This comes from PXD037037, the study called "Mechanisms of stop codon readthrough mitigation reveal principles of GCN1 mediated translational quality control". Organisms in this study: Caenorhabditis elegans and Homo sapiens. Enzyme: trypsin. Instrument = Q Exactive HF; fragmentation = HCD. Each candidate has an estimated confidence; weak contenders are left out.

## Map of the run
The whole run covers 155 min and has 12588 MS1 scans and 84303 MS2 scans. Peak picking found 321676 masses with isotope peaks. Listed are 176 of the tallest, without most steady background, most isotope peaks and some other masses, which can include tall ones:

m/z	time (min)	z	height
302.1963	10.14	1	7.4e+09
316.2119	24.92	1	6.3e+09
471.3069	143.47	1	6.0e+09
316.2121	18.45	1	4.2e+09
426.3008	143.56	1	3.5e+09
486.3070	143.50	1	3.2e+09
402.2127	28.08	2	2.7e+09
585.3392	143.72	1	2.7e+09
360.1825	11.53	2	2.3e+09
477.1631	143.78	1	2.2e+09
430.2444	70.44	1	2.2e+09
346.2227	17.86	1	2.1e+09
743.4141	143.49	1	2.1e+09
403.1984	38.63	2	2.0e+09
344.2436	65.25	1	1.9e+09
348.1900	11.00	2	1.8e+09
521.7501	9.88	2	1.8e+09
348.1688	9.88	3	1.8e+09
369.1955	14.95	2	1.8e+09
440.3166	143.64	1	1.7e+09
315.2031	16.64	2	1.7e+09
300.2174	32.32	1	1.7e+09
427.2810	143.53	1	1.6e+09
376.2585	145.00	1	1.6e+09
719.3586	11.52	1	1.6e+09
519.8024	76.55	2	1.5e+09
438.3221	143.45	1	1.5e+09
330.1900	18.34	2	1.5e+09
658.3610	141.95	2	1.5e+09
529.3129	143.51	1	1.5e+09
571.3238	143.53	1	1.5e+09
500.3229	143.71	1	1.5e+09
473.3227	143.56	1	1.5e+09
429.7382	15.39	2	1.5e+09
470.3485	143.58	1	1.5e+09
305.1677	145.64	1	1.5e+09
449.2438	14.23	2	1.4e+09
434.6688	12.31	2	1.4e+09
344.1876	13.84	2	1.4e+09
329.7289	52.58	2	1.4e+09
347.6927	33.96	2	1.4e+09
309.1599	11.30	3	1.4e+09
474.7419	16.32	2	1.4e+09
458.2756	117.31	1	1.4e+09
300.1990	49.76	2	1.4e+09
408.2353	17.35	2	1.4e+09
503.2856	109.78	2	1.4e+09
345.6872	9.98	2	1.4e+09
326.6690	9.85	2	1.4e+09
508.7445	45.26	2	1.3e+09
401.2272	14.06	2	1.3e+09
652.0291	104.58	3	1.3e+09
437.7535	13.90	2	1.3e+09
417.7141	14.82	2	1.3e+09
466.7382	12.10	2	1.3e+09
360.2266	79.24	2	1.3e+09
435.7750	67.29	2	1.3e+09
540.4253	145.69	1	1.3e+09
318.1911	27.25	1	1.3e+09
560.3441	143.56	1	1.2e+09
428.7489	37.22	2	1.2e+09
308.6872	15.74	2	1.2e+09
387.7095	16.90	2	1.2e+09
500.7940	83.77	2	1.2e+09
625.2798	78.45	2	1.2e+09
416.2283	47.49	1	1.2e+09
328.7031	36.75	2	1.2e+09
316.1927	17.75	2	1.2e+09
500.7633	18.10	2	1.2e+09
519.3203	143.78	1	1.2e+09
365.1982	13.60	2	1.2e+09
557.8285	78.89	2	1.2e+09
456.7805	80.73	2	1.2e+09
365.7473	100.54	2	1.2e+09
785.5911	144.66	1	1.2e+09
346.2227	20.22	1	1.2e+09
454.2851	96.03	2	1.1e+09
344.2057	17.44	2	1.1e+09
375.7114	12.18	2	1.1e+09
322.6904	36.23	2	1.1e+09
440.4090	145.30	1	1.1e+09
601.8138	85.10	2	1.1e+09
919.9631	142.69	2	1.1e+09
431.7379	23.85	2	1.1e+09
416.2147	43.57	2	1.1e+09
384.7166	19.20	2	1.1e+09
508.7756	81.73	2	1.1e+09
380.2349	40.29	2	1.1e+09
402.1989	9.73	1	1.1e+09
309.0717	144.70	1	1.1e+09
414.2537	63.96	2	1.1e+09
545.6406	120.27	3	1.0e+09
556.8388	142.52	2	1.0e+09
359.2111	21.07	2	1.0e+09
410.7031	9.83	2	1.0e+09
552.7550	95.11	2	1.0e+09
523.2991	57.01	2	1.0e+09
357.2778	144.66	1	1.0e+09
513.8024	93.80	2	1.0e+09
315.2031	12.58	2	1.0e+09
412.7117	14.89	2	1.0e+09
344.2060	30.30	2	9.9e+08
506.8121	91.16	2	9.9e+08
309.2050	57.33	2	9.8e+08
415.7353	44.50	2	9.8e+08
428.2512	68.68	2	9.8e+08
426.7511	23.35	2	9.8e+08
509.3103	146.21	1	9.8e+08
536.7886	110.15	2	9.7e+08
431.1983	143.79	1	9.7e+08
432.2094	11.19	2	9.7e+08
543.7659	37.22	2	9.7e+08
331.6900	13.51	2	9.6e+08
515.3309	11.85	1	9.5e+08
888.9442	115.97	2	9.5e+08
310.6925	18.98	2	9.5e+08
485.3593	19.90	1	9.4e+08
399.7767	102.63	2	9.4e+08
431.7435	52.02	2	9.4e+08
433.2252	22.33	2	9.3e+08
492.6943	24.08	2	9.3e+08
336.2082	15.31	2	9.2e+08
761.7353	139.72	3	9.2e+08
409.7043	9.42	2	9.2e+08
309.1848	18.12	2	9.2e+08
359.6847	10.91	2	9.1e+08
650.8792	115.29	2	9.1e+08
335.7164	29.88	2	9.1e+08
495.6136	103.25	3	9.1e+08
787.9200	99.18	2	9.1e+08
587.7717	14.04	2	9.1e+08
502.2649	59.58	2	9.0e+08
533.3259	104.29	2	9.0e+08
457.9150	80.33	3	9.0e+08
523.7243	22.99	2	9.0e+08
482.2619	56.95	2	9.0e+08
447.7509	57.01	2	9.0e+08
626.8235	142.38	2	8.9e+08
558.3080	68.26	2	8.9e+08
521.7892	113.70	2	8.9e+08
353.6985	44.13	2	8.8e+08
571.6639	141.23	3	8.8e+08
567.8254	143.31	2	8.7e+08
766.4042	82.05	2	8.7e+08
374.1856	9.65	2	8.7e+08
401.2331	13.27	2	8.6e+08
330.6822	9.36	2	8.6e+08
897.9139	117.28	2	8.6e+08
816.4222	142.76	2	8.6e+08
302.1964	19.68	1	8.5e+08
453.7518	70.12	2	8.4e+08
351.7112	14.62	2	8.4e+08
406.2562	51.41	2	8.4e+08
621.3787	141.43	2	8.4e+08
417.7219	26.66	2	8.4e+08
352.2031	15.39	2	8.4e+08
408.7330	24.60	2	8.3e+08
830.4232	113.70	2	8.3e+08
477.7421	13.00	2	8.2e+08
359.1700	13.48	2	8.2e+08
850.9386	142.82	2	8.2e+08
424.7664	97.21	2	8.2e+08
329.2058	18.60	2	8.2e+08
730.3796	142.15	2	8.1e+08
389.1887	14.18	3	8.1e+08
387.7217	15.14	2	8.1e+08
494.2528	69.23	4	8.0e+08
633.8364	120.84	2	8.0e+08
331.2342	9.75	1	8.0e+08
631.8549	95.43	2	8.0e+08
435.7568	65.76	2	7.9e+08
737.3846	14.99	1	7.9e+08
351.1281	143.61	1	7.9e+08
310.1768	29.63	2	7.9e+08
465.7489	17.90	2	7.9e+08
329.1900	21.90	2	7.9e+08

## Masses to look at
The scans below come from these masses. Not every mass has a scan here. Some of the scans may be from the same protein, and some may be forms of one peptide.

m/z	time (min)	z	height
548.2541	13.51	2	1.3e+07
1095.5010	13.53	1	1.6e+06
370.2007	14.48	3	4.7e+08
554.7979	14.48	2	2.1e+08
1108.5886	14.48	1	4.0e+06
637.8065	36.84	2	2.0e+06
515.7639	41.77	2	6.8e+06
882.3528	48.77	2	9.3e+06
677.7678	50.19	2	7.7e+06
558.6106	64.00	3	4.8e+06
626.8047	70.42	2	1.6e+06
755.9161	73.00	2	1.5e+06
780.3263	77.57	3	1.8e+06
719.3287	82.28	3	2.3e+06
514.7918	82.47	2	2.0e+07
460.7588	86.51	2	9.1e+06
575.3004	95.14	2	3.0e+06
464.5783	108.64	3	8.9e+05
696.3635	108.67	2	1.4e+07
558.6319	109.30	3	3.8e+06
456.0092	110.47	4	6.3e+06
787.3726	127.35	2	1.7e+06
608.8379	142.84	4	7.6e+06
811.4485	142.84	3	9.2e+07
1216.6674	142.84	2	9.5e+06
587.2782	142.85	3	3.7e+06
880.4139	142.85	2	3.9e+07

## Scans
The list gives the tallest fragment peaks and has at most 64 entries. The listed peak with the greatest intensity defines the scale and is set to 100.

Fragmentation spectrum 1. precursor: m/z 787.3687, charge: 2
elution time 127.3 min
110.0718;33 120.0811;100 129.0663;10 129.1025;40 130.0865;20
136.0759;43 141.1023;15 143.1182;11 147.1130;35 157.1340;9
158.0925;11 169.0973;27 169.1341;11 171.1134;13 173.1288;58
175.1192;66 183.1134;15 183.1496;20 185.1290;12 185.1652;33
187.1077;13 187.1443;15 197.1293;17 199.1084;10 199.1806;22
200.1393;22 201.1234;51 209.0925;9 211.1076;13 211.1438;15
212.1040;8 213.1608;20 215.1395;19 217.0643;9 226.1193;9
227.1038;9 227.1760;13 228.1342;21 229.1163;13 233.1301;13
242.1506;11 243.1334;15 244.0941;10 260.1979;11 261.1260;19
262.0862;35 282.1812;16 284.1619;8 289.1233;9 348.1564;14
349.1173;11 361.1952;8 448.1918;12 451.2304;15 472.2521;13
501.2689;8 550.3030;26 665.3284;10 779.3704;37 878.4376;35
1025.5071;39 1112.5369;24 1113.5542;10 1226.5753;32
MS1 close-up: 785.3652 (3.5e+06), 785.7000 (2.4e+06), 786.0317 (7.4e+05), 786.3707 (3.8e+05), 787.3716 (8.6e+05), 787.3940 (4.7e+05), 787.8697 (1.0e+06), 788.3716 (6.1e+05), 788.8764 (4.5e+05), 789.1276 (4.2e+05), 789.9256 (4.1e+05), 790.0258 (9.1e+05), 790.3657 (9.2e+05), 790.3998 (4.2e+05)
Top hit: SIM(+15.99)NSFVNDVFER
Match probability: 99%
Source protein: Probable histone H2B 3 (his-41, Q27484) (or a close relative)
Marked peaks:
- 120.0811: immonium F
- 158.0925: y1-NH3
- 173.1288: a2
- 175.1192: y1
- 183.1134: b2-H2O
- 201.1234: b2
- 233.1301: internal-IM(+15.99)-CO
- 261.1260: internal-IM(+15.99)
- 262.0862: internal-M(+15.99)N
- 284.1619: b3-CH4SO
- 348.1564: b3
- 349.1173: internal-M(+15.99)NS
- 451.2304: y3
- 550.3030: y4
- 665.3284: y5
- 779.3704: y6
- 878.4376: y7
- 1025.5071: y8
- 1112.5369: y9
- 1226.5753: y10

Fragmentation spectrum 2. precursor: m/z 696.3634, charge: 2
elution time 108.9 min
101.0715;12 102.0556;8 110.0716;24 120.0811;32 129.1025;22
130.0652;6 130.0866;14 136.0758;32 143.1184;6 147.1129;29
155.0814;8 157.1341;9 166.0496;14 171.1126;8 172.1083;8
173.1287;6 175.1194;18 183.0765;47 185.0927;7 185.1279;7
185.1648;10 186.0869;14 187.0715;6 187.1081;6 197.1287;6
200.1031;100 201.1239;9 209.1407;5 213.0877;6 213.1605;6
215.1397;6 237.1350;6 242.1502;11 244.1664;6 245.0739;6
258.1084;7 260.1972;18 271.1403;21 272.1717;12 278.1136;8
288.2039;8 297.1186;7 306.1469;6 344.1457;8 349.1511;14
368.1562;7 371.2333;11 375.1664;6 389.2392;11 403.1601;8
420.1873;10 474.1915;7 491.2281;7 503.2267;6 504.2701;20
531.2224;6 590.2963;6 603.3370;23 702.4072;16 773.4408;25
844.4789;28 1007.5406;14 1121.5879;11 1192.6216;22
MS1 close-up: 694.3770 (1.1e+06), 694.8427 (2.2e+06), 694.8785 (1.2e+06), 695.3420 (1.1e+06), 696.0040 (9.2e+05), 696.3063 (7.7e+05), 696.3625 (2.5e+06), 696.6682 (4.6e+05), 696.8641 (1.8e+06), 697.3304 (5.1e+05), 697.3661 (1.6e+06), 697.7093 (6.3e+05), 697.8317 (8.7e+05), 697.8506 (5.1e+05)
Top hit: AQANYAAVVDELK
Match probability: 99%
Source protein: Conserved Cysteine/Glycine domain protein (ccg-1, Q9NA39)
Marked peaks:
- 101.0715: immonium Q
- 102.0556: immonium E
- 129.1025: y1-H2O
- 130.0866: y1-NH3
- 136.0758: immonium Y
- 143.1184: internal-AV-CO
- 147.1129: y1
- 171.1126: internal-AV
- 172.1083: a2
- 183.0765: b2-NH3
- 186.0869: internal-AN
- 200.1031: b2
- 242.1502: internal-AAV
- 260.1972: y2
- 271.1403: b3
- 278.1136: internal-NY
- 306.1469: internal-YAA
- 344.1457: internal-VDE
- 349.1511: internal-ANY
- 368.1562: b4-NH3
- 371.2333: y3-H2O
- 389.2392: y3
- 420.1873: internal-ANYA
- 504.2701: y4
- 531.2224: b5-NH3
- 603.3370: y5
- 702.4072: y6
- 773.4408: y7
- 844.4789: y8
- 1007.5406: y9
- 1121.5879: y10
- 1192.6216: y11

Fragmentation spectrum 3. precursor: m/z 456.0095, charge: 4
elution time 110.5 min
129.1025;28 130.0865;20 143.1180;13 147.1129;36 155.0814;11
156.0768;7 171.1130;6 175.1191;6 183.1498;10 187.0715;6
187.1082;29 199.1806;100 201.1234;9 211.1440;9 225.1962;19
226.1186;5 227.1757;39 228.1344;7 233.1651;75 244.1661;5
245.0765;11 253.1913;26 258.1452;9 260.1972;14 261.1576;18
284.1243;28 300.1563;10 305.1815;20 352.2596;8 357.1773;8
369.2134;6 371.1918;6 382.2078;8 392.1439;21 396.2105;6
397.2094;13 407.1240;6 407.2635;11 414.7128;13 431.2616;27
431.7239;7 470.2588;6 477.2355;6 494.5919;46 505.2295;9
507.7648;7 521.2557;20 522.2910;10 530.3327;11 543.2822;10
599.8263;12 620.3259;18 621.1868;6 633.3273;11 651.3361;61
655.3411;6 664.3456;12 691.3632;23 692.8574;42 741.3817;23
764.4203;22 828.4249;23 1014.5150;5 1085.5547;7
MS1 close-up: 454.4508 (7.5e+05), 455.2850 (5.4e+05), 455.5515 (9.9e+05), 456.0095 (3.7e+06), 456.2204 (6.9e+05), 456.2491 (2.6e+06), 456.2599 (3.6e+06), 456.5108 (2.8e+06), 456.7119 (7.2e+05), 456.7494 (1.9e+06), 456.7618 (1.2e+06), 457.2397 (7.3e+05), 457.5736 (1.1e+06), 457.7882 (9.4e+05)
Top hit: LILPGELAK(+58.01)HAVSEGTK
Match probability: 75%
Source protein: Probable histone H2B 3 (his-41, Q27484) (or a close relative), if the peptide is right
Marked peaks:
- 129.1025: y1-H2O
- 130.0865: y1-NH3
- 143.1180: internal-AV-CO
- 147.1129: y1
- 155.0814: internal-PG
- 171.1130: internal-AV
- 183.1498: internal-LP-CO
- 187.0715: internal-GE
- 187.1082: internal-VS
- 199.1806: a2
- 211.1440: internal-LP
- 227.1757: b2
- 258.1452: internal-AK(+58.01)
- 284.1243: internal-PGE
- 300.1563: internal-GEL
- 305.1815: y3
- 371.1918: internal-GELA
- 397.2094: internal-LPGE
- 414.7128: y8²⁺
- 494.5919: y14³⁺
- 507.7648: y9²⁺
- 521.2557: y5
- 543.2822: y10²⁺
- 599.8263: y11²⁺
- 620.3259: y6
- 655.3411: y12-H2O²⁺
- 664.3456: y12²⁺
- 691.3632: y7
- 692.8574: y13²⁺
- 741.3817: y14²⁺
- 828.4249: y8
- 1014.5150: y9
- 1085.5547: y10

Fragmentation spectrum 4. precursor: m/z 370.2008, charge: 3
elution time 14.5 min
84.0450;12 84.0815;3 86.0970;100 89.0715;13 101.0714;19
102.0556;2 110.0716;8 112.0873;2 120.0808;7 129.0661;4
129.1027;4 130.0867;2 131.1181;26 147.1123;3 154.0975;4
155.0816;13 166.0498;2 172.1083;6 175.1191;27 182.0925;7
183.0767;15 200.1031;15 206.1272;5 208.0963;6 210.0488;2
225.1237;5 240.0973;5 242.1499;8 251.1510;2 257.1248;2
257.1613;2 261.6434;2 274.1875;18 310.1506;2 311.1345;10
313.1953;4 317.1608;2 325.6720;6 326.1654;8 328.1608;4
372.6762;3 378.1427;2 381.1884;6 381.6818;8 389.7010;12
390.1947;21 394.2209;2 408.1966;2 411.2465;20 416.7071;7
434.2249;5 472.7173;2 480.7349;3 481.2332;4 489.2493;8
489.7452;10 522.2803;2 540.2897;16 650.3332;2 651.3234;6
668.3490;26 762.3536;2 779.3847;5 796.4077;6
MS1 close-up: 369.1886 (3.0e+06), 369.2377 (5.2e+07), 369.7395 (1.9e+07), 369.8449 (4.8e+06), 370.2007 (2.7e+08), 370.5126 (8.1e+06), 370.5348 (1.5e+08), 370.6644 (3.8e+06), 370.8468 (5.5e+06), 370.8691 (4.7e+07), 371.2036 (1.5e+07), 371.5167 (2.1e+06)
Top hit: LQAQQEHVR
Match probability: 99%
Source protein: Transcription factor BTF3 homolog (icd-1, Q18885)
Marked peaks:
- 84.0450: immonium E-H2O
- 86.0970: immonium L/I
- 101.0714: immonium Q
- 102.0556: immonium E
- 110.0716: immonium H
- 112.0873: immonium R-NH3
- 172.1083: internal-QA-CO
- 175.1191: y1
- 200.1031: internal-QA
- 206.1272: y3²⁺
- 225.1237: b2-NH3
- 242.1499: b2
- 257.1248: internal-QQ
- 257.1613: y2-NH3
- 261.6434: y4-H2O²⁺
- 274.1875: y2
- 325.6720: y5-H2O²⁺
- 326.1654: y5-NH3²⁺
- 328.1608: internal-QAQ
- 389.7010: y6-H2O²⁺
- 390.1947: y6-NH3²⁺
- 394.2209: y3-NH3
- 411.2465: y3
- 434.2249: y7²⁺
- 489.2493: y8-H2O²⁺
- 489.7452: y8-NH3²⁺
- 522.2803: y4-H2O
- 540.2897: y4
- 650.3332: y5-H2O
- 651.3234: y5-NH3
- 668.3490: y5
- 779.3847: y6-NH3
- 796.4077: y6

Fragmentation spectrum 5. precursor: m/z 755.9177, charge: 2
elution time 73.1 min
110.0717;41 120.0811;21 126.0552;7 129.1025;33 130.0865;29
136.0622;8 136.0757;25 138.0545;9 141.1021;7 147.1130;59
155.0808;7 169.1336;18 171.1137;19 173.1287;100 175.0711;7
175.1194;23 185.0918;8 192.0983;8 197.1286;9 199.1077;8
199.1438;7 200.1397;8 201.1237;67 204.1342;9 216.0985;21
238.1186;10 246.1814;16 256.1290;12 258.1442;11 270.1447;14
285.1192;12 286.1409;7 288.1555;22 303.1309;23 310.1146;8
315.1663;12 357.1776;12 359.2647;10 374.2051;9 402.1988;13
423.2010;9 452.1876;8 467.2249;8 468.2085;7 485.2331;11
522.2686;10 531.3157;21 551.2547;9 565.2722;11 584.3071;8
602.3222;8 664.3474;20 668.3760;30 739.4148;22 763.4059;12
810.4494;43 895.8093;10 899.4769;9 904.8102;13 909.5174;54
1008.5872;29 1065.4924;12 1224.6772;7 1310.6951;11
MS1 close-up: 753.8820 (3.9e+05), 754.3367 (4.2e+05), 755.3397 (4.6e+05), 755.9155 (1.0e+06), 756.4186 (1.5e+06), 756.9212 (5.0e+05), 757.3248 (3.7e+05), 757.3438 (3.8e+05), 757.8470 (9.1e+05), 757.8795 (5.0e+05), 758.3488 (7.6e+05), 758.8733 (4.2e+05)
Top hit: SLSSQVVAAHGDIVK
Match probability: 99%
Source protein: Myosin IA (hum-5, G5ECZ0)
Marked peaks:
- 110.0717: immonium H
- 129.1025: y1-H2O
- 130.0865: y1-NH3
- 147.1130: y1
- 171.1137: internal-VA
- 173.1287: a2
- 175.0711: internal-SS
- 199.1438: internal-VV
- 201.1237: b2
- 216.0985: internal-SQ
- 246.1814: y2
- 270.1447: b3-H2O
- 285.1192: internal-SSQ-H2O
- 286.1409: internal-GDI
- 288.1555: b3
- 303.1309: internal-SSQ
- 310.1146: internal-HGD
- 315.1663: internal-SQV
- 357.1776: b4-H2O
- 359.2647: y3
- 402.1988: internal-SSQV
- 423.2010: internal-HGDI
- 485.2331: b5-H2O
- 531.3157: y5
- 584.3071: b6-H2O
- 602.3222: b6
- 668.3760: y6
- 739.4148: y7
- 810.4494: y8
- 909.5174: y9
- 1008.5872: y10
- 1310.6951: y13

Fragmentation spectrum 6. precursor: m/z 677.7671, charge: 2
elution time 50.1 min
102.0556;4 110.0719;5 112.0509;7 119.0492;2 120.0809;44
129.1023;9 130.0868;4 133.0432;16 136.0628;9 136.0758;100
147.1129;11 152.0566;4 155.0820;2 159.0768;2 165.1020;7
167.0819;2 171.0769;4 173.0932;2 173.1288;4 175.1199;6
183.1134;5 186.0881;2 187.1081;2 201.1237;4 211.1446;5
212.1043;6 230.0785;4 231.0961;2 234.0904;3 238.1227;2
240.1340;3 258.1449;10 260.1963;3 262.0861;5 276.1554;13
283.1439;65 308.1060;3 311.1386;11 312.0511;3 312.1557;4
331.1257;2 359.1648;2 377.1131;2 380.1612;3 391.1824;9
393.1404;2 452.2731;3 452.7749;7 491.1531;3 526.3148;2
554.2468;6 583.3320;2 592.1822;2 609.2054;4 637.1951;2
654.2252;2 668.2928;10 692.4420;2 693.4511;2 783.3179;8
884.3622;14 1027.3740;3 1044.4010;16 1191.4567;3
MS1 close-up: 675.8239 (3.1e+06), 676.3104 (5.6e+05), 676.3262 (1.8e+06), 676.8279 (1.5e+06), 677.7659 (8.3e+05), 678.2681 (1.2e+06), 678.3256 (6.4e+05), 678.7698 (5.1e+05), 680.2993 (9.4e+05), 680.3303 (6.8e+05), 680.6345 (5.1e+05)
Top hit: YFC(+57.02)TDNYDEK
Match probability: 99%
Source protein: Acyltransferase 3 domain-containing protein (CELE_ZK899.2, Q23660)
Marked peaks:
- 102.0556: immonium E
- 120.0809: immonium F
- 129.1023: y1-H2O
- 130.0868: y1-NH3
- 133.0432: immonium C(cam)
- 136.0758: immonium Y
- 147.1129: y1
- 230.0785: internal-DN
- 234.0904: internal-C(+57.02)T-CO
- 258.1449: y2-H2O
- 262.0861: internal-C(+57.02)T
- 276.1554: y2
- 283.1439: a2
- 308.1060: internal-FC(+57.02)
- 311.1386: b2
- 331.1257: internal-TDN
- 377.1131: internal-C(+57.02)TD
- 391.1824: y3
- 393.1404: internal-DNY
- 491.1531: internal-C(+57.02)TDN
- 554.2468: y4
- 668.2928: y5
- 783.3179: y6
- 884.3622: y7
- 1027.3740: y8-NH3
- 1044.4010: y8
- 1191.4567: y9

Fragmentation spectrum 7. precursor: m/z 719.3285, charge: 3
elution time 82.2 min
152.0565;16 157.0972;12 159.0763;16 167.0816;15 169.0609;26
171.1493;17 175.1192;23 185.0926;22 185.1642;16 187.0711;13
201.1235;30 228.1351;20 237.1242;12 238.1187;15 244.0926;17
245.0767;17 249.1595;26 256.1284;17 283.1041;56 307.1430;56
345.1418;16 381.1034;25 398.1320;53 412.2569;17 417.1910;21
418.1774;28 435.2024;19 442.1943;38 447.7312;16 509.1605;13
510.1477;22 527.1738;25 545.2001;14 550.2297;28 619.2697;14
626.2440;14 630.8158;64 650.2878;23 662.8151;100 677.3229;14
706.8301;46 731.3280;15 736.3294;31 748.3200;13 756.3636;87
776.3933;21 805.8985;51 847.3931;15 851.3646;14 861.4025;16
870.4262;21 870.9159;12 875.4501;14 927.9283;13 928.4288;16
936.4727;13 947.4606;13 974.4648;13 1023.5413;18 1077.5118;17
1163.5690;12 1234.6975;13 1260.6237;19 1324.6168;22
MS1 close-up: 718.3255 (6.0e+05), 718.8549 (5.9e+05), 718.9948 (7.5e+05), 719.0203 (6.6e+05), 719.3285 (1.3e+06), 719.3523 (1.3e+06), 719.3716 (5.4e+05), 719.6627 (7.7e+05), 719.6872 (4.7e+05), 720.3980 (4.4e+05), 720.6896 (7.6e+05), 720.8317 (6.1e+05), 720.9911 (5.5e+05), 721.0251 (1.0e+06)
Top hit: EGNDEVVIREYDSVDQC(+57.02)K with an M+1 precursor
Match probability: 99%
Source protein: Conserved Cysteine/Glycine domain protein (ccg-1, Q9NA39)
Marked peaks:
- 159.0763: a2
- 169.0609: b2-H2O
- 187.0711: b2
- 244.0926: internal-DQ
- 245.0767: internal-DE
- 283.1041: b3-H2O
- 307.1430: y2
- 398.1320: b4-H2O
- 417.1910: y3-H2O
- 418.1774: y3-NH3
- 435.2024: y3
- 527.1738: b5-H2O
- 550.2297: y4
- 626.2440: b6-H2O
- 650.2878: y10²⁺
- 706.8301: y11²⁺
- 736.3294: y6
- 756.3636: y12²⁺
- 805.8985: y13²⁺
- 851.3646: y7
- 861.4025: y14-H2O²⁺
- 870.4262: y14²⁺
- 927.9283: y15²⁺
- 928.4288: y15²⁺+i

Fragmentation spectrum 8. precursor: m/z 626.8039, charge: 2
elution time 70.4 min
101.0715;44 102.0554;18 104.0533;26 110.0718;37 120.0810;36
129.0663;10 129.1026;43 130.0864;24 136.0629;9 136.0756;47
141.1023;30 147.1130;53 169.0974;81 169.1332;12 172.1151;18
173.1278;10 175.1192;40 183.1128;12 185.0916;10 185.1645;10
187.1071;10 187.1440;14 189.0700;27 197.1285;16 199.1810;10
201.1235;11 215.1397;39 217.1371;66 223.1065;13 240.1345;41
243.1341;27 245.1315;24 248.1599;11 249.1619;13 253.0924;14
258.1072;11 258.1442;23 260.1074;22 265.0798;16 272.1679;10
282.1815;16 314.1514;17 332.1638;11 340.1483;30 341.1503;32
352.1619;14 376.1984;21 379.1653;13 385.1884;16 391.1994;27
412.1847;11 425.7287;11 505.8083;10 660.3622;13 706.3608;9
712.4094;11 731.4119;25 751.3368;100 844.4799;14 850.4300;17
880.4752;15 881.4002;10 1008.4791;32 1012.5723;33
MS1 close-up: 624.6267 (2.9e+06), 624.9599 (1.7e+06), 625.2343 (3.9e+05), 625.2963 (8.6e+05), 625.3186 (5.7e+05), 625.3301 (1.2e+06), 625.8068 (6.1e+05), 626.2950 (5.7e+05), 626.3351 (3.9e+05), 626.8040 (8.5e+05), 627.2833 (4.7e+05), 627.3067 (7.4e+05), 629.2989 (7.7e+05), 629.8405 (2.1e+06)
Top hit: MLSAVPYDSNR
Match probability: 98%
Source protein: Tyrosine-protein phosphatase Lar-like (ptp-3, Q9BMN8)
Marked peaks:
- 104.0533: immonium M
- 136.0756: immonium Y
- 175.1192: y1
- 217.1371: a2
- 240.1345: internal-SAV-H2O
- 245.1315: b2
- 258.1442: internal-SAV
- 314.1514: b3-H2O
- 332.1638: b3
- 376.1984: y3
- 385.1884: b4-H2O
- 751.3368: y6
- 1008.4791: y9

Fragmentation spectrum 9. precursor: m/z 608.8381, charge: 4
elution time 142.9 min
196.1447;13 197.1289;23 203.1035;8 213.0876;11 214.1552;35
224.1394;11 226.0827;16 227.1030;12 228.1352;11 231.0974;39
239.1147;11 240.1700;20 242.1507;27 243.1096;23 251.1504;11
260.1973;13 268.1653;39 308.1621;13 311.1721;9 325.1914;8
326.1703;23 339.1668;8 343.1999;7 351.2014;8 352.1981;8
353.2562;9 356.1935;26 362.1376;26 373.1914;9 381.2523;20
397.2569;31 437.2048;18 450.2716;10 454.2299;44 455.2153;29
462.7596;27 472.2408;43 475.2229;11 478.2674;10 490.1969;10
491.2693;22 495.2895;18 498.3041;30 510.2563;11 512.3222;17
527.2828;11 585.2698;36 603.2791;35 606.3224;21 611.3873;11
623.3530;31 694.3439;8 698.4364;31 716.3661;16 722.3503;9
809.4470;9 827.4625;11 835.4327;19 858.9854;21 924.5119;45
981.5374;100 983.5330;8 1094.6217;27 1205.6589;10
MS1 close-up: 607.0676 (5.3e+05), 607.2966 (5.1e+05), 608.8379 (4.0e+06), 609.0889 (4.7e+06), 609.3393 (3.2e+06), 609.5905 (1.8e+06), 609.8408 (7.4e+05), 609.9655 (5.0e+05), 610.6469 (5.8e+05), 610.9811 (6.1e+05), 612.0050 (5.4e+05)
Top hit: QITEMLPGILNQLGPESLTHLK
Match probability: 99%
Source protein: Transcription factor BTF3 homolog (icd-1, Q18885)
Marked peaks:
- 203.1035: internal-TE-CO
- 213.0876: internal-TE-H2O
- 214.1552: a2
- 224.1394: b2-H2O
- 227.1030: internal-PE
- 228.1352: internal-LN
- 231.0974: internal-TE
- 239.1147: internal-TH
- 242.1507: b2
- 243.1096: internal-NQ
- 251.1504: internal-HL
- 260.1973: y2
- 268.1653: internal-LPG
- 325.1914: b3-H2O
- 326.1703: b3-NH3
- 343.1999: b3
- 352.1981: internal-LTH
- 356.1935: internal-LNQ
- 362.1376: internal-TEM
- 381.2523: internal-LPGI
- 397.2569: y3
- 454.2299: b4-H2O
- 455.2153: b4-NH3
- 462.7596: y8²⁺
- 472.2408: b4
- 475.2229: internal-ITEM
- 491.2693: y9²⁺
- 495.2895: internal-PGILN
- 498.3041: y4
- 585.2698: b5-H2O
- 603.2791: b5
- 611.3873: y5
- 623.3530: internal-PGILNQ
- 716.3661: b6
- 809.4470: y7-H2O
- 827.4625: y7
- 858.9854: y16²⁺
- 924.5119: y8
- 981.5374: y9
- 983.5330: b9
- 1094.6217: y10
- 1205.6589: y11-NH3

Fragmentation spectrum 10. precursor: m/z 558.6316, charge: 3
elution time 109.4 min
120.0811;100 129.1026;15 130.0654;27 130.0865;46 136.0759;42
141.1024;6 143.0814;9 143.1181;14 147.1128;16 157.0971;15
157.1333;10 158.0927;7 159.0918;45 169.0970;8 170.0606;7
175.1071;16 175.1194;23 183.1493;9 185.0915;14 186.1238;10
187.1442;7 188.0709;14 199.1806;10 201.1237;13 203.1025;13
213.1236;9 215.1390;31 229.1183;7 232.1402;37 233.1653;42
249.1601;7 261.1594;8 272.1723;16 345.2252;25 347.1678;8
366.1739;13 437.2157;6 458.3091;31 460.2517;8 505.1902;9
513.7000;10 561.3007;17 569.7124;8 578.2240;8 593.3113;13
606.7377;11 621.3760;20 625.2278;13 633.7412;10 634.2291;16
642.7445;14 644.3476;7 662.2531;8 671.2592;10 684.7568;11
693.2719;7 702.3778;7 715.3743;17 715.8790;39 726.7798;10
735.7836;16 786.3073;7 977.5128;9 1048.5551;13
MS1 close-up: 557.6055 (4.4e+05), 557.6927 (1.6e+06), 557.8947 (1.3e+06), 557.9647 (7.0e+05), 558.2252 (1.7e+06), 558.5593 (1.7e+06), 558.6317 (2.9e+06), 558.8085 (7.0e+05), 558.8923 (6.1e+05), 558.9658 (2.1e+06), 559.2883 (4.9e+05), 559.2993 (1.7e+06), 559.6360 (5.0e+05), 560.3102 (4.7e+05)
Top hit: FIDLHANNQYLIGR
Match probability: 99%
Source protein: DAO domain-containing protein (pdpr-1, Q9U300)
Marked peaks:
- 120.0811: immonium F
- 136.0759: immonium Y
- 158.0927: y1-NH3
- 175.1194: y1
- 232.1402: y2
- 233.1653: a2
- 261.1594: b2
- 345.2252: y3
- 437.2157: internal-DLHA
- 458.3091: y4
- 593.3113: y10²⁺
- 621.3760: y5
- 977.5128: y8
- 1048.5551: y9

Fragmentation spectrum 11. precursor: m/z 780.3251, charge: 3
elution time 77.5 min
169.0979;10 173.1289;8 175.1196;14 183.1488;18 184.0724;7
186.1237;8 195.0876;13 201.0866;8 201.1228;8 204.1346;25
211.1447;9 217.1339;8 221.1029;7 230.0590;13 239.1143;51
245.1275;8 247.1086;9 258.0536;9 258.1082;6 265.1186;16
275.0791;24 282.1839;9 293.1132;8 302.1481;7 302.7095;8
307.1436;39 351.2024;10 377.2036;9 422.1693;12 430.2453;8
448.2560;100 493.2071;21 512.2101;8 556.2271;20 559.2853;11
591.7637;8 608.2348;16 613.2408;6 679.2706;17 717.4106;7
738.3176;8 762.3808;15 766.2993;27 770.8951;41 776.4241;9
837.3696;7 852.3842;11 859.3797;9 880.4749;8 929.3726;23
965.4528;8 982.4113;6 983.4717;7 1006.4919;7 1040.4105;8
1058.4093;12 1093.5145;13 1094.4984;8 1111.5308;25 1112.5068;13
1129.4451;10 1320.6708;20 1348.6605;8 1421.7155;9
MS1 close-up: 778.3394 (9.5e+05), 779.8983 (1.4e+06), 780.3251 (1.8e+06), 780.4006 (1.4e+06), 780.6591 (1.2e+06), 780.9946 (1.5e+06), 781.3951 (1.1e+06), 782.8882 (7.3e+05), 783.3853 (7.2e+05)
Top hit: C(+57.02)NVDLGHGEEVAEYSADADC(+57.02)K
Match probability: 99%
Source protein: Conserved Cysteine/Glycine domain protein (ccg-1, Q9NA39)
Marked peaks:
- 247.1086: y4²⁺
- 258.0536: b2-NH3
- 258.1082: internal-ADA
- 275.0791: b2
- 307.1436: y2
- 422.1693: y3
- 493.2071: y4
- 556.2271: b10²⁺
- 608.2348: y5
- 679.2706: y6
- 766.2993: y7
- 929.3726: y8
- 982.4113: b9
- 1058.4093: y9
- 1129.4451: y10

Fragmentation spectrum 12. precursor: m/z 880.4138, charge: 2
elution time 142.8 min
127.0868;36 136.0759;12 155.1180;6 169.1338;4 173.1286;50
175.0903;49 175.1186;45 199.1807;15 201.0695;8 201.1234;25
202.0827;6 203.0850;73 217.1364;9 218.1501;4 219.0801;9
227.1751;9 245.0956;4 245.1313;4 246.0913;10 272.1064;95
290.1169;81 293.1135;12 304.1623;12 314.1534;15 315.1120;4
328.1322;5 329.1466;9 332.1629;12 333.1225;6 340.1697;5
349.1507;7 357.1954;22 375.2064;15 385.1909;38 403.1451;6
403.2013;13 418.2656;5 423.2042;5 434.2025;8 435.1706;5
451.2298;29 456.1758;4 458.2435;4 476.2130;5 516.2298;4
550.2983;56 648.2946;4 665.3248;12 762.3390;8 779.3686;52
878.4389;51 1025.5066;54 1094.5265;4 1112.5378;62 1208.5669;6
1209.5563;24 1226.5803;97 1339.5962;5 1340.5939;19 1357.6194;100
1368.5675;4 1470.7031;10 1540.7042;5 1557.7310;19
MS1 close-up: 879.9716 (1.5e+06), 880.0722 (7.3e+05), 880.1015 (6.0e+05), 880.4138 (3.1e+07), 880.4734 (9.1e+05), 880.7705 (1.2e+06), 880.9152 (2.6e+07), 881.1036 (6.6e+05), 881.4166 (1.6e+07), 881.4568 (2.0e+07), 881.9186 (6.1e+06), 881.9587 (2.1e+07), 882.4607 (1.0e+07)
Relative to scan 1, this peptide measures about 186.09 Da heavier. Recurring here: that scan's y3, y4, y5, y6, y7, y8, y9 and y10.
Top hit: AMSIMNSFVNDVFER
Match probability: 99%
Source protein: Probable histone H2B 3 (his-41, Q27484) (or a close relative)
Marked peaks:
- 173.1286: internal-SI-CO
- 175.0903: a2
- 175.1186: y1
- 201.0695: internal-MS-H2O
- 201.1234: internal-SI
- 202.0827: internal-NS
- 203.0850: b2
- 217.1364: internal-IM-CO
- 219.0801: internal-MS
- 245.1313: internal-IM
- 246.0913: internal-MN
- 272.1064: b3-H2O
- 290.1169: b3
- 304.1623: y2
- 314.1534: internal-MSI-H2O
- 315.1120: internal-MNS-H2O
- 329.1466: internal-VND
- 332.1629: internal-MSI
- 333.1225: internal-MNS
- 349.1507: internal-NSF
- 375.2064: a4
- 385.1909: b4-H2O
- 403.2013: b4
- 434.2025: y3-NH3
- 451.2298: y3
- 476.2130: internal-FVND
- 516.2298: b5-H2O
- 550.2983: y4
- 665.3248: y5
- 762.3390: y6-NH3
- 779.3686: y6
- 878.4389: y7
- 1025.5066: y8
- 1094.5265: y9-H2O
- 1112.5378: y9
- 1208.5669: y10-H2O
- 1209.5563: y10-NH3
- 1226.5803: y10
- 1340.5939: y11-NH3
- 1357.6194: y11
- 1470.7031: y12
- 1540.7042: y13-NH3
- 1557.7310: y13

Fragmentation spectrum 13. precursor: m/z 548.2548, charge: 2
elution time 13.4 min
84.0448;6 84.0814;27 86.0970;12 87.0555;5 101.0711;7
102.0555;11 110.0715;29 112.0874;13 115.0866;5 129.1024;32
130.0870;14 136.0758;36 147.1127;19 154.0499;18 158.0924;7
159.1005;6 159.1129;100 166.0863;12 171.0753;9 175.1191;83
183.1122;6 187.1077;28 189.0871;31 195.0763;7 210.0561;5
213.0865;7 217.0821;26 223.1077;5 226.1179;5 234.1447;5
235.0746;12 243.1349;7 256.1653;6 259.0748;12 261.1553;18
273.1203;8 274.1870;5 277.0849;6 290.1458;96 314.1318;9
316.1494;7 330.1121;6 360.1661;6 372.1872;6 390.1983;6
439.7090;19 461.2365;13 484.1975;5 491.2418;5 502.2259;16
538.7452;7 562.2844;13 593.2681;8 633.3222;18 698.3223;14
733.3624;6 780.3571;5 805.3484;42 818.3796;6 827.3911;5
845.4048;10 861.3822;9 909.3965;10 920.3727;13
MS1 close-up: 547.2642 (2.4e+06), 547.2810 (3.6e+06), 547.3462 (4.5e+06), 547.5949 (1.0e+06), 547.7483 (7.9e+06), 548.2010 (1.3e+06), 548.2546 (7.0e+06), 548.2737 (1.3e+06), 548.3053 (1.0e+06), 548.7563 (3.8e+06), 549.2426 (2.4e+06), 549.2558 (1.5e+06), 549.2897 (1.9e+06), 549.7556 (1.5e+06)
Top hit: SVEM(+15.99)ATAENK
Match probability: 99%
Source protein: Conserved Cysteine/Glycine domain protein (ccg-1, Q9NA39)
Marked peaks:
- 84.0448: immonium E-H2O
- 84.0814: immonium K-NH3
- 87.0555: immonium N
- 102.0555: immonium E
- 129.1024: y1-H2O
- 130.0870: y1-NH3
- 147.1127: y1
- 159.1129: a2
- 187.1077: b2
- 261.1553: y2
- 316.1494: b3
- 372.1872: y3-H2O
- 390.1983: y3
- 461.2365: y4
- 562.2844: y5
- 633.3222: y6
- 780.3571: y7
- 845.4048: y8-CH4SO
- 909.3965: y8

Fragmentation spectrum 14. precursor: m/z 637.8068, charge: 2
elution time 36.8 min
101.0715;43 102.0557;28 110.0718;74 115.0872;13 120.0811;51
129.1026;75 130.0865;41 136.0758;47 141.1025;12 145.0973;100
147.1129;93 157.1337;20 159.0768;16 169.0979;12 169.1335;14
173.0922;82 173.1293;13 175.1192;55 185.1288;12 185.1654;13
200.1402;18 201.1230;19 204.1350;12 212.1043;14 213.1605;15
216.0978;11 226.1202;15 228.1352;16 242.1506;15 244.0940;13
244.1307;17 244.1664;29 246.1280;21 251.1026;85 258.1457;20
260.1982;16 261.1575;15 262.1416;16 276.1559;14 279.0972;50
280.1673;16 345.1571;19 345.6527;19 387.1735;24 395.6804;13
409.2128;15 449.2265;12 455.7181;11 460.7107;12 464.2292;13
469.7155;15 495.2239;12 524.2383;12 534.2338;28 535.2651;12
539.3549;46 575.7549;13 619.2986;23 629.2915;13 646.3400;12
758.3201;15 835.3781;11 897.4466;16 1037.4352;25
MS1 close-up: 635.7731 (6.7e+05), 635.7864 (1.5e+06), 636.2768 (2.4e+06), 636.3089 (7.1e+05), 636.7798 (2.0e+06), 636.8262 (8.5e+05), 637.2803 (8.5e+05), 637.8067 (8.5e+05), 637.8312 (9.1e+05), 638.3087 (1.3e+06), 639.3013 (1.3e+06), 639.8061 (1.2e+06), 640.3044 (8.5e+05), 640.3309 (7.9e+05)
Top hit: DYVNHELQEK
Match probability: 99%
Source protein: Tyrosine-protein phosphatase Lar-like (ptp-3, Q9BMN8)
Marked peaks:
- 101.0715: immonium Q
- 102.0557: immonium E
- 110.0718: immonium H
- 129.1026: y1-H2O
- 130.0865: y1-NH3
- 136.0758: immonium Y
- 147.1129: y1
- 251.1026: a2
- 258.1457: y2-H2O
- 276.1559: y2
- 279.0972: b2
- 449.2265: y7²⁺
- 629.2915: precursor-NH3²⁺
- 646.3400: y5
- 758.3201: b6
- 897.4466: y7

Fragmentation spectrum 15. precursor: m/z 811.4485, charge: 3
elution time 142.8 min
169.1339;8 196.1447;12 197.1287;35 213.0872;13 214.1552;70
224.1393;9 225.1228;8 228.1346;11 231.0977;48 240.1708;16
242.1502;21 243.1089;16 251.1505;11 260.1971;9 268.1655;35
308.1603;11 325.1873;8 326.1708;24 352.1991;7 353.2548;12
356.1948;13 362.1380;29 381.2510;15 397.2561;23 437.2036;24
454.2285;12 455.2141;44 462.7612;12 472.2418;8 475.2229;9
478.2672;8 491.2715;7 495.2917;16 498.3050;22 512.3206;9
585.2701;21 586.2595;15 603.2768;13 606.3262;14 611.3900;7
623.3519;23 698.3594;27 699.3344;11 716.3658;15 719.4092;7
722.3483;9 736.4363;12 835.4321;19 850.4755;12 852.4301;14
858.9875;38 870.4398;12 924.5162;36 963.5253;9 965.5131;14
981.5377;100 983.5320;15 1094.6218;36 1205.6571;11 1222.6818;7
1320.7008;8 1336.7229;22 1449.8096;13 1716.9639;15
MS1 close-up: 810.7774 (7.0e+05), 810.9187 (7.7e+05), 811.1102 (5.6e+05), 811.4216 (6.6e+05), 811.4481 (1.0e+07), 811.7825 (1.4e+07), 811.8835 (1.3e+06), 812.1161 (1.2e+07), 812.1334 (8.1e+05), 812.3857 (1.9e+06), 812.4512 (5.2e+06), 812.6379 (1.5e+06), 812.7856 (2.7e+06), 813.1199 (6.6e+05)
Same neutral mass as scan 9, at another charge and at about the same time. Shared peaks include that scan's y4, y5, y8, y8²⁺, y9, y9²⁺, y10 and y16²⁺.
Top hit: QITEMLPGILNQLGPESLTHLK
Match probability: 99%
Source protein: Transcription factor BTF3 homolog (icd-1, Q18885)
Marked peaks:
- 213.0872: internal-TE-H2O
- 214.1552: a2
- 224.1393: b2-H2O
- 225.1228: b2-NH3
- 228.1346: internal-LN
- 231.0977: internal-TE
- 242.1502: b2
- 243.1089: internal-NQ
- 251.1505: internal-HL
- 260.1971: y2
- 268.1655: internal-LPG
- 325.1873: b3-H2O
- 326.1708: b3-NH3
- 352.1991: internal-LTH
- 356.1948: internal-LNQ
- 362.1380: internal-TEM
- 381.2510: internal-LPGI
- 397.2561: y3
- 454.2285: b4-H2O
- 455.2141: b4-NH3
- 462.7612: y8²⁺
- 472.2418: b4
- 475.2229: internal-ITEM
- 491.2715: y9²⁺
- 495.2917: internal-PGILN
- 498.3050: y4
- 585.2701: b5-H2O
- 586.2595: b5-NH3
- 603.2768: b5
- 611.3900: y5
- 623.3519: internal-PGILNQ
- 698.3594: b6-H2O
- 699.3344: b6-NH3
- 716.3658: b6
- 850.4755: y16-NH3²⁺
- 852.4301: b8-H2O
- 858.9875: y16²⁺
- 870.4398: b8
- 924.5162: y8
- 963.5253: y9-H2O
- 965.5131: b9-H2O
- 981.5377: y9
- 983.5320: b9
- 1094.6218: y10
- 1205.6571: y11-NH3
- 1222.6818: y11
- 1320.7008: b12-H2O
- 1336.7229: y12
- 1449.8096: y13
- 1716.9639: y16

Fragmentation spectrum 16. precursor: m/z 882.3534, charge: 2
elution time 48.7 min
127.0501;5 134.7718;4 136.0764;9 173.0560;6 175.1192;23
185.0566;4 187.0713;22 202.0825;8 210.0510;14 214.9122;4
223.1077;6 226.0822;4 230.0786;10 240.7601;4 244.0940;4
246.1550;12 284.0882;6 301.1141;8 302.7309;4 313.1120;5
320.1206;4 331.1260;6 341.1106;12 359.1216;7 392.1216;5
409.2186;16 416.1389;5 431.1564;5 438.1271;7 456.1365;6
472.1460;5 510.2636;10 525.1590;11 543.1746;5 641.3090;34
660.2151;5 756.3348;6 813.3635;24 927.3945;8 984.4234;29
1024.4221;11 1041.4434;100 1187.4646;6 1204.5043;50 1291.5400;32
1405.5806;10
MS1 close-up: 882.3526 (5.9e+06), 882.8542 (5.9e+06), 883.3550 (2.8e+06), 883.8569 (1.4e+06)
Top hit: none found

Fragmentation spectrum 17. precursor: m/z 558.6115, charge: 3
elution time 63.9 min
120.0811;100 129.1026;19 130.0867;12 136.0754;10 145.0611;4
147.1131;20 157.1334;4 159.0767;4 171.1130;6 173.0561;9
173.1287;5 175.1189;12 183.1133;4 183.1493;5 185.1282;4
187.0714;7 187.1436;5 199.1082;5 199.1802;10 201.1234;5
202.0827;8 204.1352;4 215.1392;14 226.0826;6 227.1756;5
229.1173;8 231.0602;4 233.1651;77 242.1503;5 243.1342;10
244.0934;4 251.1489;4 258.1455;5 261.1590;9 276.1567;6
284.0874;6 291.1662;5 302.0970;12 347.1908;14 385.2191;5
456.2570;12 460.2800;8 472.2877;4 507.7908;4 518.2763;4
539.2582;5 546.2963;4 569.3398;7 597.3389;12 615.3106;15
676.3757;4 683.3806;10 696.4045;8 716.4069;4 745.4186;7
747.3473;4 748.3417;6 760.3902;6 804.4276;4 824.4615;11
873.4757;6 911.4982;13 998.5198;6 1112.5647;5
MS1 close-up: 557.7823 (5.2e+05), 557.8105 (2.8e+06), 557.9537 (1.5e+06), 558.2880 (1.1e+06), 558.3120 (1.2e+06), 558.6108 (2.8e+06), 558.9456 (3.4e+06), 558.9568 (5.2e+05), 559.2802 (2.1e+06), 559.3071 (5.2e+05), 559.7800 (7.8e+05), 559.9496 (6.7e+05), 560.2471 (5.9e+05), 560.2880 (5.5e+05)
Top hit: FIDGENSSGAVHIAEK
Match probability: 99%
Source protein: Myosin IA (hum-5, G5ECZ0)
Marked peaks:
- 120.0811: immonium F
- 129.1026: y1-H2O
- 130.0867: y1-NH3
- 145.0611: internal-SG
- 147.1131: y1
- 157.1334: internal-IA-CO
- 159.0767: internal-GE-CO
- 171.1130: internal-AV
- 173.0561: internal-DG
- 185.1282: internal-IA
- 187.0714: internal-GE
- 201.1234: internal-ID-CO
- 202.0827: internal-NS
- 226.0826: internal-EN-H2O
- 229.1173: internal-ID
- 233.1651: a2
- 244.0934: internal-EN
- 251.1489: internal-HI
- 258.1455: y2-H2O
- 261.1590: b2
- 276.1567: y2
- 284.0874: internal-DGE-H2O
- 302.0970: internal-DGE
- 347.1908: y3
- 456.2570: y9²⁺
- 460.2800: y4
- 597.3389: y5
- 696.4045: y6
- 824.4615: y8
- 911.4982: y9
- 998.5198: y10
- 1112.5647: y11

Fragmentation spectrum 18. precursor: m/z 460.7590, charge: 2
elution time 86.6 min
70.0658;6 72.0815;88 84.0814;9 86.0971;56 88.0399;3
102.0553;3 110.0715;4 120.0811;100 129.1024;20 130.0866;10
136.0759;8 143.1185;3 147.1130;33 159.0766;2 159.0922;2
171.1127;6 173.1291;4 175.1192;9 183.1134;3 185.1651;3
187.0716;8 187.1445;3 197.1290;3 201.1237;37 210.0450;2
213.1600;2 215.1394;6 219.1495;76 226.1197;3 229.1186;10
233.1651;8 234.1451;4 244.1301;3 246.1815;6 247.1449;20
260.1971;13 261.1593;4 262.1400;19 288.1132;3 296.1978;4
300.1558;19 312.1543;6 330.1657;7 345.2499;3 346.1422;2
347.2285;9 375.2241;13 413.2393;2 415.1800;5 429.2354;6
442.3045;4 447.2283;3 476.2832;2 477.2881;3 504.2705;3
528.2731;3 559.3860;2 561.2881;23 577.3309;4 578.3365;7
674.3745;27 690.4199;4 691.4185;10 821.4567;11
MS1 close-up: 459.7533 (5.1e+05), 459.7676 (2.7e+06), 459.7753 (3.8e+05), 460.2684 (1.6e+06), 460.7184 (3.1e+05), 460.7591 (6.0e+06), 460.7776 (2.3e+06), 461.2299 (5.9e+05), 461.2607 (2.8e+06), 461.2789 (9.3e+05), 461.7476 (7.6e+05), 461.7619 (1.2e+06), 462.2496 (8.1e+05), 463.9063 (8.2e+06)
Top hit: VFLGELDK
Match probability: 99%
Source protein: Myosin IA (hum-5, G5ECZ0)
Marked peaks:
- 72.0815: immonium V
- 84.0814: immonium K-NH3
- 86.0971: immonium L/I
- 88.0399: immonium D
- 102.0553: immonium E
- 120.0811: immonium F
- 129.1024: y1-H2O
- 130.0866: y1-NH3
- 143.1185: internal-LG-CO
- 147.1130: y1
- 159.0766: internal-GE-CO
- 171.1127: internal-LG
- 187.0716: internal-GE
- 201.1237: internal-LD-CO
- 219.1495: a2
- 229.1186: internal-LD
- 233.1651: internal-FL-CO
- 244.1301: y2-H2O
- 247.1449: b2
- 261.1593: internal-FL
- 262.1400: y2
- 300.1558: internal-LGE
- 375.2241: y3
- 413.2393: internal-LGEL
- 415.1800: internal-GELD
- 447.2283: internal-FLGE
- 504.2705: y4
- 561.2881: y5
- 674.3745: y6

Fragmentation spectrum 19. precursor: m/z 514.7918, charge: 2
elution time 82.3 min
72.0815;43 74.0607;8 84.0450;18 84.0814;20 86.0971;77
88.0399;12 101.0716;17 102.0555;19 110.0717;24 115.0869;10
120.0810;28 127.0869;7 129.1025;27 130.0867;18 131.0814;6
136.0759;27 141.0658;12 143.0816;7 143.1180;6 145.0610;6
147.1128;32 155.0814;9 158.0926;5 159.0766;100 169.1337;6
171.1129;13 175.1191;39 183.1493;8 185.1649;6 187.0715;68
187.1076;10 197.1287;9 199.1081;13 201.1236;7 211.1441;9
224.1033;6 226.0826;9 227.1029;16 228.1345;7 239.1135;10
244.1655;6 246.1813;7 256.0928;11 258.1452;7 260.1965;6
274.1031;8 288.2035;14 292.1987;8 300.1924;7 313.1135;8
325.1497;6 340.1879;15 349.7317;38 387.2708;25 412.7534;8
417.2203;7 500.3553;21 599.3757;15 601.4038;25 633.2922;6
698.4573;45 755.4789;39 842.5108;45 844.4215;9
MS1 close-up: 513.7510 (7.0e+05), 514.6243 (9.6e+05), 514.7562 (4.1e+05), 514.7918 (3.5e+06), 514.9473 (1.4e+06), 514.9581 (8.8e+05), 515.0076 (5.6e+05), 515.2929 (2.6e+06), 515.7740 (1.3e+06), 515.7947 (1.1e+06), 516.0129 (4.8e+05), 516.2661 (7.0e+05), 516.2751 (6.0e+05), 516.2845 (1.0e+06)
Top hit: DASGPTLVLR
Match probability: 99%
Source protein: Conserved Cysteine/Glycine domain protein (ccg-1, Q9NA39)
Marked peaks:
- 72.0815: immonium V
- 74.0607: immonium T
- 86.0971: immonium L/I
- 88.0399: a1
- 127.0869: internal-GP-CO
- 145.0610: internal-SG
- 155.0814: internal-GP
- 158.0926: y1-NH3
- 159.0766: a2
- 171.1129: internal-PT-CO
- 175.1191: y1
- 187.0715: b2
- 199.1081: internal-PT
- 256.0928: b3-H2O
- 274.1031: b3
- 288.2035: y2
- 292.1987: y5-H2O²⁺
- 313.1135: b4-H2O
- 349.7317: y6²⁺
- 387.2708: y3
- 412.7534: y8-H2O²⁺
- 500.3553: y4
- 601.4038: y5
- 698.4573: y6
- 755.4789: y7
- 842.5108: y8

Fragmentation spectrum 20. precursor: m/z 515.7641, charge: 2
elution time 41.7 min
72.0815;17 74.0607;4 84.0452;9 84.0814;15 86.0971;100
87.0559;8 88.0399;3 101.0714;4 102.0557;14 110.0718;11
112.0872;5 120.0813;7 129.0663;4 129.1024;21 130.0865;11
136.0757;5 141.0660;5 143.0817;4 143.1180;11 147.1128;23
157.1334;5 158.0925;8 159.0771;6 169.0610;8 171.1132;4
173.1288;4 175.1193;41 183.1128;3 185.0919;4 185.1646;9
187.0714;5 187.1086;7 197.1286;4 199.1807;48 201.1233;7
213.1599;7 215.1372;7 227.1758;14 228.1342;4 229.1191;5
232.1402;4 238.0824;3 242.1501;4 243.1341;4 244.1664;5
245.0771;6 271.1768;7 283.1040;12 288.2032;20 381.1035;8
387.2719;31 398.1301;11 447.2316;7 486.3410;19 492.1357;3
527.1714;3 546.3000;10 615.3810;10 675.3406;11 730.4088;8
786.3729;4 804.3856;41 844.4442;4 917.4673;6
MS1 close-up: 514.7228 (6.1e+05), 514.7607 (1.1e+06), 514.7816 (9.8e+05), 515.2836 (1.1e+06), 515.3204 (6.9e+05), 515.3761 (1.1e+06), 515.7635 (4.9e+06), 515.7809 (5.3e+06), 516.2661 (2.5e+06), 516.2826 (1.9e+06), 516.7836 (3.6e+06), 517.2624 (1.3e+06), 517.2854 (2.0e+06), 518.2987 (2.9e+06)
Top hit: EGNDEVVIR
Match probability: 99%
Source protein: Conserved Cysteine/Glycine domain protein (ccg-1, Q9NA39)
Marked peaks:
- 72.0815: immonium V
- 84.0452: immonium E-H2O
- 86.0971: immonium L/I
- 87.0559: immonium N
- 88.0399: immonium D
- 102.0557: a1
- 112.0872: immonium R-NH3
- 158.0925: y1-NH3
- 159.0771: a2
- 169.0610: b2-H2O
- 175.1193: y1
- 185.1646: internal-VI-CO
- 187.0714: b2
- 201.1233: internal-EV-CO
- 213.1599: internal-VI
- 229.1191: internal-EV
- 245.0771: internal-DE
- 271.1768: y2-NH3
- 283.1040: b3-H2O
- 288.2032: y2
- 387.2719: y3
- 398.1301: b4-H2O
- 486.3410: y4
- 527.1714: b5-H2O
- 615.3810: y5
- 730.4088: y6
Another precursor seems to contribute: IIEEVNTGR, charge 2, m/z 515.78; its peaks: b2 227.1758, y2 232.1402, y4 447.2316, y5 546.3000, y6 675.3406, y7 804.3856, y8 917.4673

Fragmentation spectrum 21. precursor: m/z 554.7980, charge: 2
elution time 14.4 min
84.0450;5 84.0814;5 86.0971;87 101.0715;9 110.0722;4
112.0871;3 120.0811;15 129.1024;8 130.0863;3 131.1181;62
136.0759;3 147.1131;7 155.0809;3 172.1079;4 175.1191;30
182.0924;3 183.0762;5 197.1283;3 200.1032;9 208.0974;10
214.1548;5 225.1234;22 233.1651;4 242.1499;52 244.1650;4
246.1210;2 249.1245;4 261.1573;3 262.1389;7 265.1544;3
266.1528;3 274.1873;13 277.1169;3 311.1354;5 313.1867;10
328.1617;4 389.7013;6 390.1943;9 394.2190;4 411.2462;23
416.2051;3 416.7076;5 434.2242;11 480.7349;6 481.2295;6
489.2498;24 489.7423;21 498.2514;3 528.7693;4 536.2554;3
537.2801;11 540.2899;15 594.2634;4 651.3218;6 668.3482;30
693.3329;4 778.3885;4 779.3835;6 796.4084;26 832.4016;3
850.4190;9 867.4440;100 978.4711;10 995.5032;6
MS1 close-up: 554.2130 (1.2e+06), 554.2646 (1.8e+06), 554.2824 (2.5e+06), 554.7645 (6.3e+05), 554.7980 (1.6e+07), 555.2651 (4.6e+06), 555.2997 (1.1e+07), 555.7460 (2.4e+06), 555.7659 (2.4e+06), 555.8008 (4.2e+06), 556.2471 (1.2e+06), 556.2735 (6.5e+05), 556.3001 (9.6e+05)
The same neutral mass as scan 4, in a different charge state and at about the same time. Shared peaks include that scan's b2, y1, y2, y3, y4, y5, y6 and y7²⁺.
Top hit: LQAQQEHVR
Match probability: 99%
Source protein: Transcription factor BTF3 homolog (icd-1, Q18885)
Marked peaks:
- 84.0450: immonium E-H2O
- 86.0971: immonium L/I
- 101.0715: immonium Q
- 110.0722: immonium H
- 112.0871: immonium R-NH3
- 172.1079: internal-QA-CO
- 175.1191: y1
- 200.1032: internal-QA
- 214.1548: a2
- 225.1234: b2-NH3
- 242.1499: b2
- 274.1873: y2
- 313.1867: b3
- 328.1617: internal-QAQ
- 389.7013: y6-H2O²⁺
- 390.1943: y6-NH3²⁺
- 394.2190: y3-NH3
- 411.2462: y3
- 434.2242: y7²⁺
- 489.2498: y8-H2O²⁺
- 489.7423: y8-NH3²⁺
- 498.2514: y8²⁺
- 540.2899: y4
- 651.3218: y5-NH3
- 668.3482: y5
- 778.3885: y6-H2O
- 779.3835: y6-NH3
- 796.4084: y6
- 850.4190: y7-NH3
- 867.4440: y7
- 978.4711: y8-NH3
- 995.5032: y8

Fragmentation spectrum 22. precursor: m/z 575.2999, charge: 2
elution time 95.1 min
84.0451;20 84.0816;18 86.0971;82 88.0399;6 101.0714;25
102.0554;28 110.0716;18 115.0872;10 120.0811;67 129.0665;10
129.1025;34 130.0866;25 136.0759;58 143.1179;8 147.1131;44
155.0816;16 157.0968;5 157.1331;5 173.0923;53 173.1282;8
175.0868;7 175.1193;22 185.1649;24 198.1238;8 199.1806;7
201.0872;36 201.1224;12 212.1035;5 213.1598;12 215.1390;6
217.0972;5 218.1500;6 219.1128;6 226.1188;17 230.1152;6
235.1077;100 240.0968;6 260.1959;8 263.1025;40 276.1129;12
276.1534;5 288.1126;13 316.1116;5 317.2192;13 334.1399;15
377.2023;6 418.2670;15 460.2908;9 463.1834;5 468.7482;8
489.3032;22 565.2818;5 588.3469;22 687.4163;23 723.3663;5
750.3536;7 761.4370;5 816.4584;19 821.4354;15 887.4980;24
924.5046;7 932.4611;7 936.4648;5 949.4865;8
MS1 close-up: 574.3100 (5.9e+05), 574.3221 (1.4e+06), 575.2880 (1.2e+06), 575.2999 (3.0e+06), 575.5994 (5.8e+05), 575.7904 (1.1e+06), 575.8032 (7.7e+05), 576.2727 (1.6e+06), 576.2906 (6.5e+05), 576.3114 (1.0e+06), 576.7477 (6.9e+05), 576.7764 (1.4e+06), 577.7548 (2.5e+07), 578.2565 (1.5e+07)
Top hit: DFAEVQTALR
Match probability: 99%
Source protein: Myosin IA (hum-5, G5ECZ0)
Marked peaks:
- 84.0451: immonium E-H2O
- 86.0971: immonium L/I
- 88.0399: a1
- 101.0714: immonium Q
- 102.0554: immonium E
- 120.0811: immonium F
- 175.1193: y1
- 235.1077: a2
- 263.1025: b2
- 334.1399: b3
- 460.2908: y4
- 463.1834: b4
- 588.3469: y5
- 687.4163: y6
- 816.4584: y7
- 887.4980: y8

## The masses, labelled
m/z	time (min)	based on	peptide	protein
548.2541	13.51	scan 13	SVEM(+15.99)ATAENK	ccg-1
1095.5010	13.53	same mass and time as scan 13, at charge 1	SVEM(+15.99)ATAENK	ccg-1
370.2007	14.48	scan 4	LQAQQEHVR	icd-1
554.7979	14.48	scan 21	LQAQQEHVR	icd-1
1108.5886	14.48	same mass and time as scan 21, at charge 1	LQAQQEHVR	icd-1
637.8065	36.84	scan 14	DYVNHELQEK	ptp-3
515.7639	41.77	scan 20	EGNDEVVIR	ccg-1
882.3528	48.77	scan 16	unassigned	-
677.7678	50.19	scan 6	YFC(+57.02)TDNYDEK	Acyltransferase 3 domain-containing protein (Q23660)
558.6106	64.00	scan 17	FIDGENSSGAVHIAEK	hum-5
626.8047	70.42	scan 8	MLSAVPYDSNR	ptp-3
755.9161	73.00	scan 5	SLSSQVVAAHGDIVK	hum-5
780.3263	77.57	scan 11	C(+57.02)NVDLGHGEEVAEYSADADC(+57.02)K	ccg-1
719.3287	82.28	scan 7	EGNDEVVIREYDSVDQC(+57.02)K with an M+1 precursor	ccg-1
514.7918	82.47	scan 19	DASGPTLVLR	ccg-1
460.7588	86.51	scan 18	VFLGELDK	hum-5
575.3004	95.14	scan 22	DFAEVQTALR	hum-5
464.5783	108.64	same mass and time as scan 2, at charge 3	AQANYAAVVDELK	ccg-1
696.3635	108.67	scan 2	AQANYAAVVDELK	ccg-1
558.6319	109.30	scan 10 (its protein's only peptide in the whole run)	FIDLHANNQYLIGR	pdpr-1 (rests on one peptide)
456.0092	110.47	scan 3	LILPGELAK(+58.01)HAVSEGTK (uncertain)	his-41 (or a close relative), if the peptide is right
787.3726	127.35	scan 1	SIM(+15.99)NSFVNDVFER	his-41 (or a close relative)
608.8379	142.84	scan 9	QITEMLPGILNQLGPESLTHLK	icd-1
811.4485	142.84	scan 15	QITEMLPGILNQLGPESLTHLK	icd-1
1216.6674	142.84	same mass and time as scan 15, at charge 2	QITEMLPGILNQLGPESLTHLK	icd-1
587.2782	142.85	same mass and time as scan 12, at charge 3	AMSIMNSFVNDVFER	his-41 (or a close relative)
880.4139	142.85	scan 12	AMSIMNSFVNDVFER	his-41 (or a close relative)

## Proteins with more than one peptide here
- Scans 1 and 12: 2 peptides of Probable histone H2B 3 (his-41, Q27484). These scans cover residues 56-70 of its 123 residues. Each could also come from a close relative. Scan 3 may belong here too.
- Scans 2, 7, 11, 13, 19 and 20: 6 peptides of Conserved Cysteine/Glycine domain protein (ccg-1, Q9NA39). These scans cover residues 23-32, 49-66, 68-77, 105-125 and 228-240 of its 294 residues.
- Scans 4, 9, 15 and 21: 2 peptides of Transcription factor BTF3 homolog (icd-1, Q18885). These scans cover residues 13-21 and 100-121 of its 161 residues.
- Scans 5, 17, 18 and 22: 4 peptides of Myosin IA (hum-5, G5ECZ0). These scans cover residues 249-258, 286-301, 321-335 and 475-482 of its 1017 residues.
- Scans 8 and 14: 2 peptides of Tyrosine-protein phosphatase Lar-like (ptp-3, Q9BMN8). These scans cover residues 1218-1227 and 1964-1974 of its 2200 residues.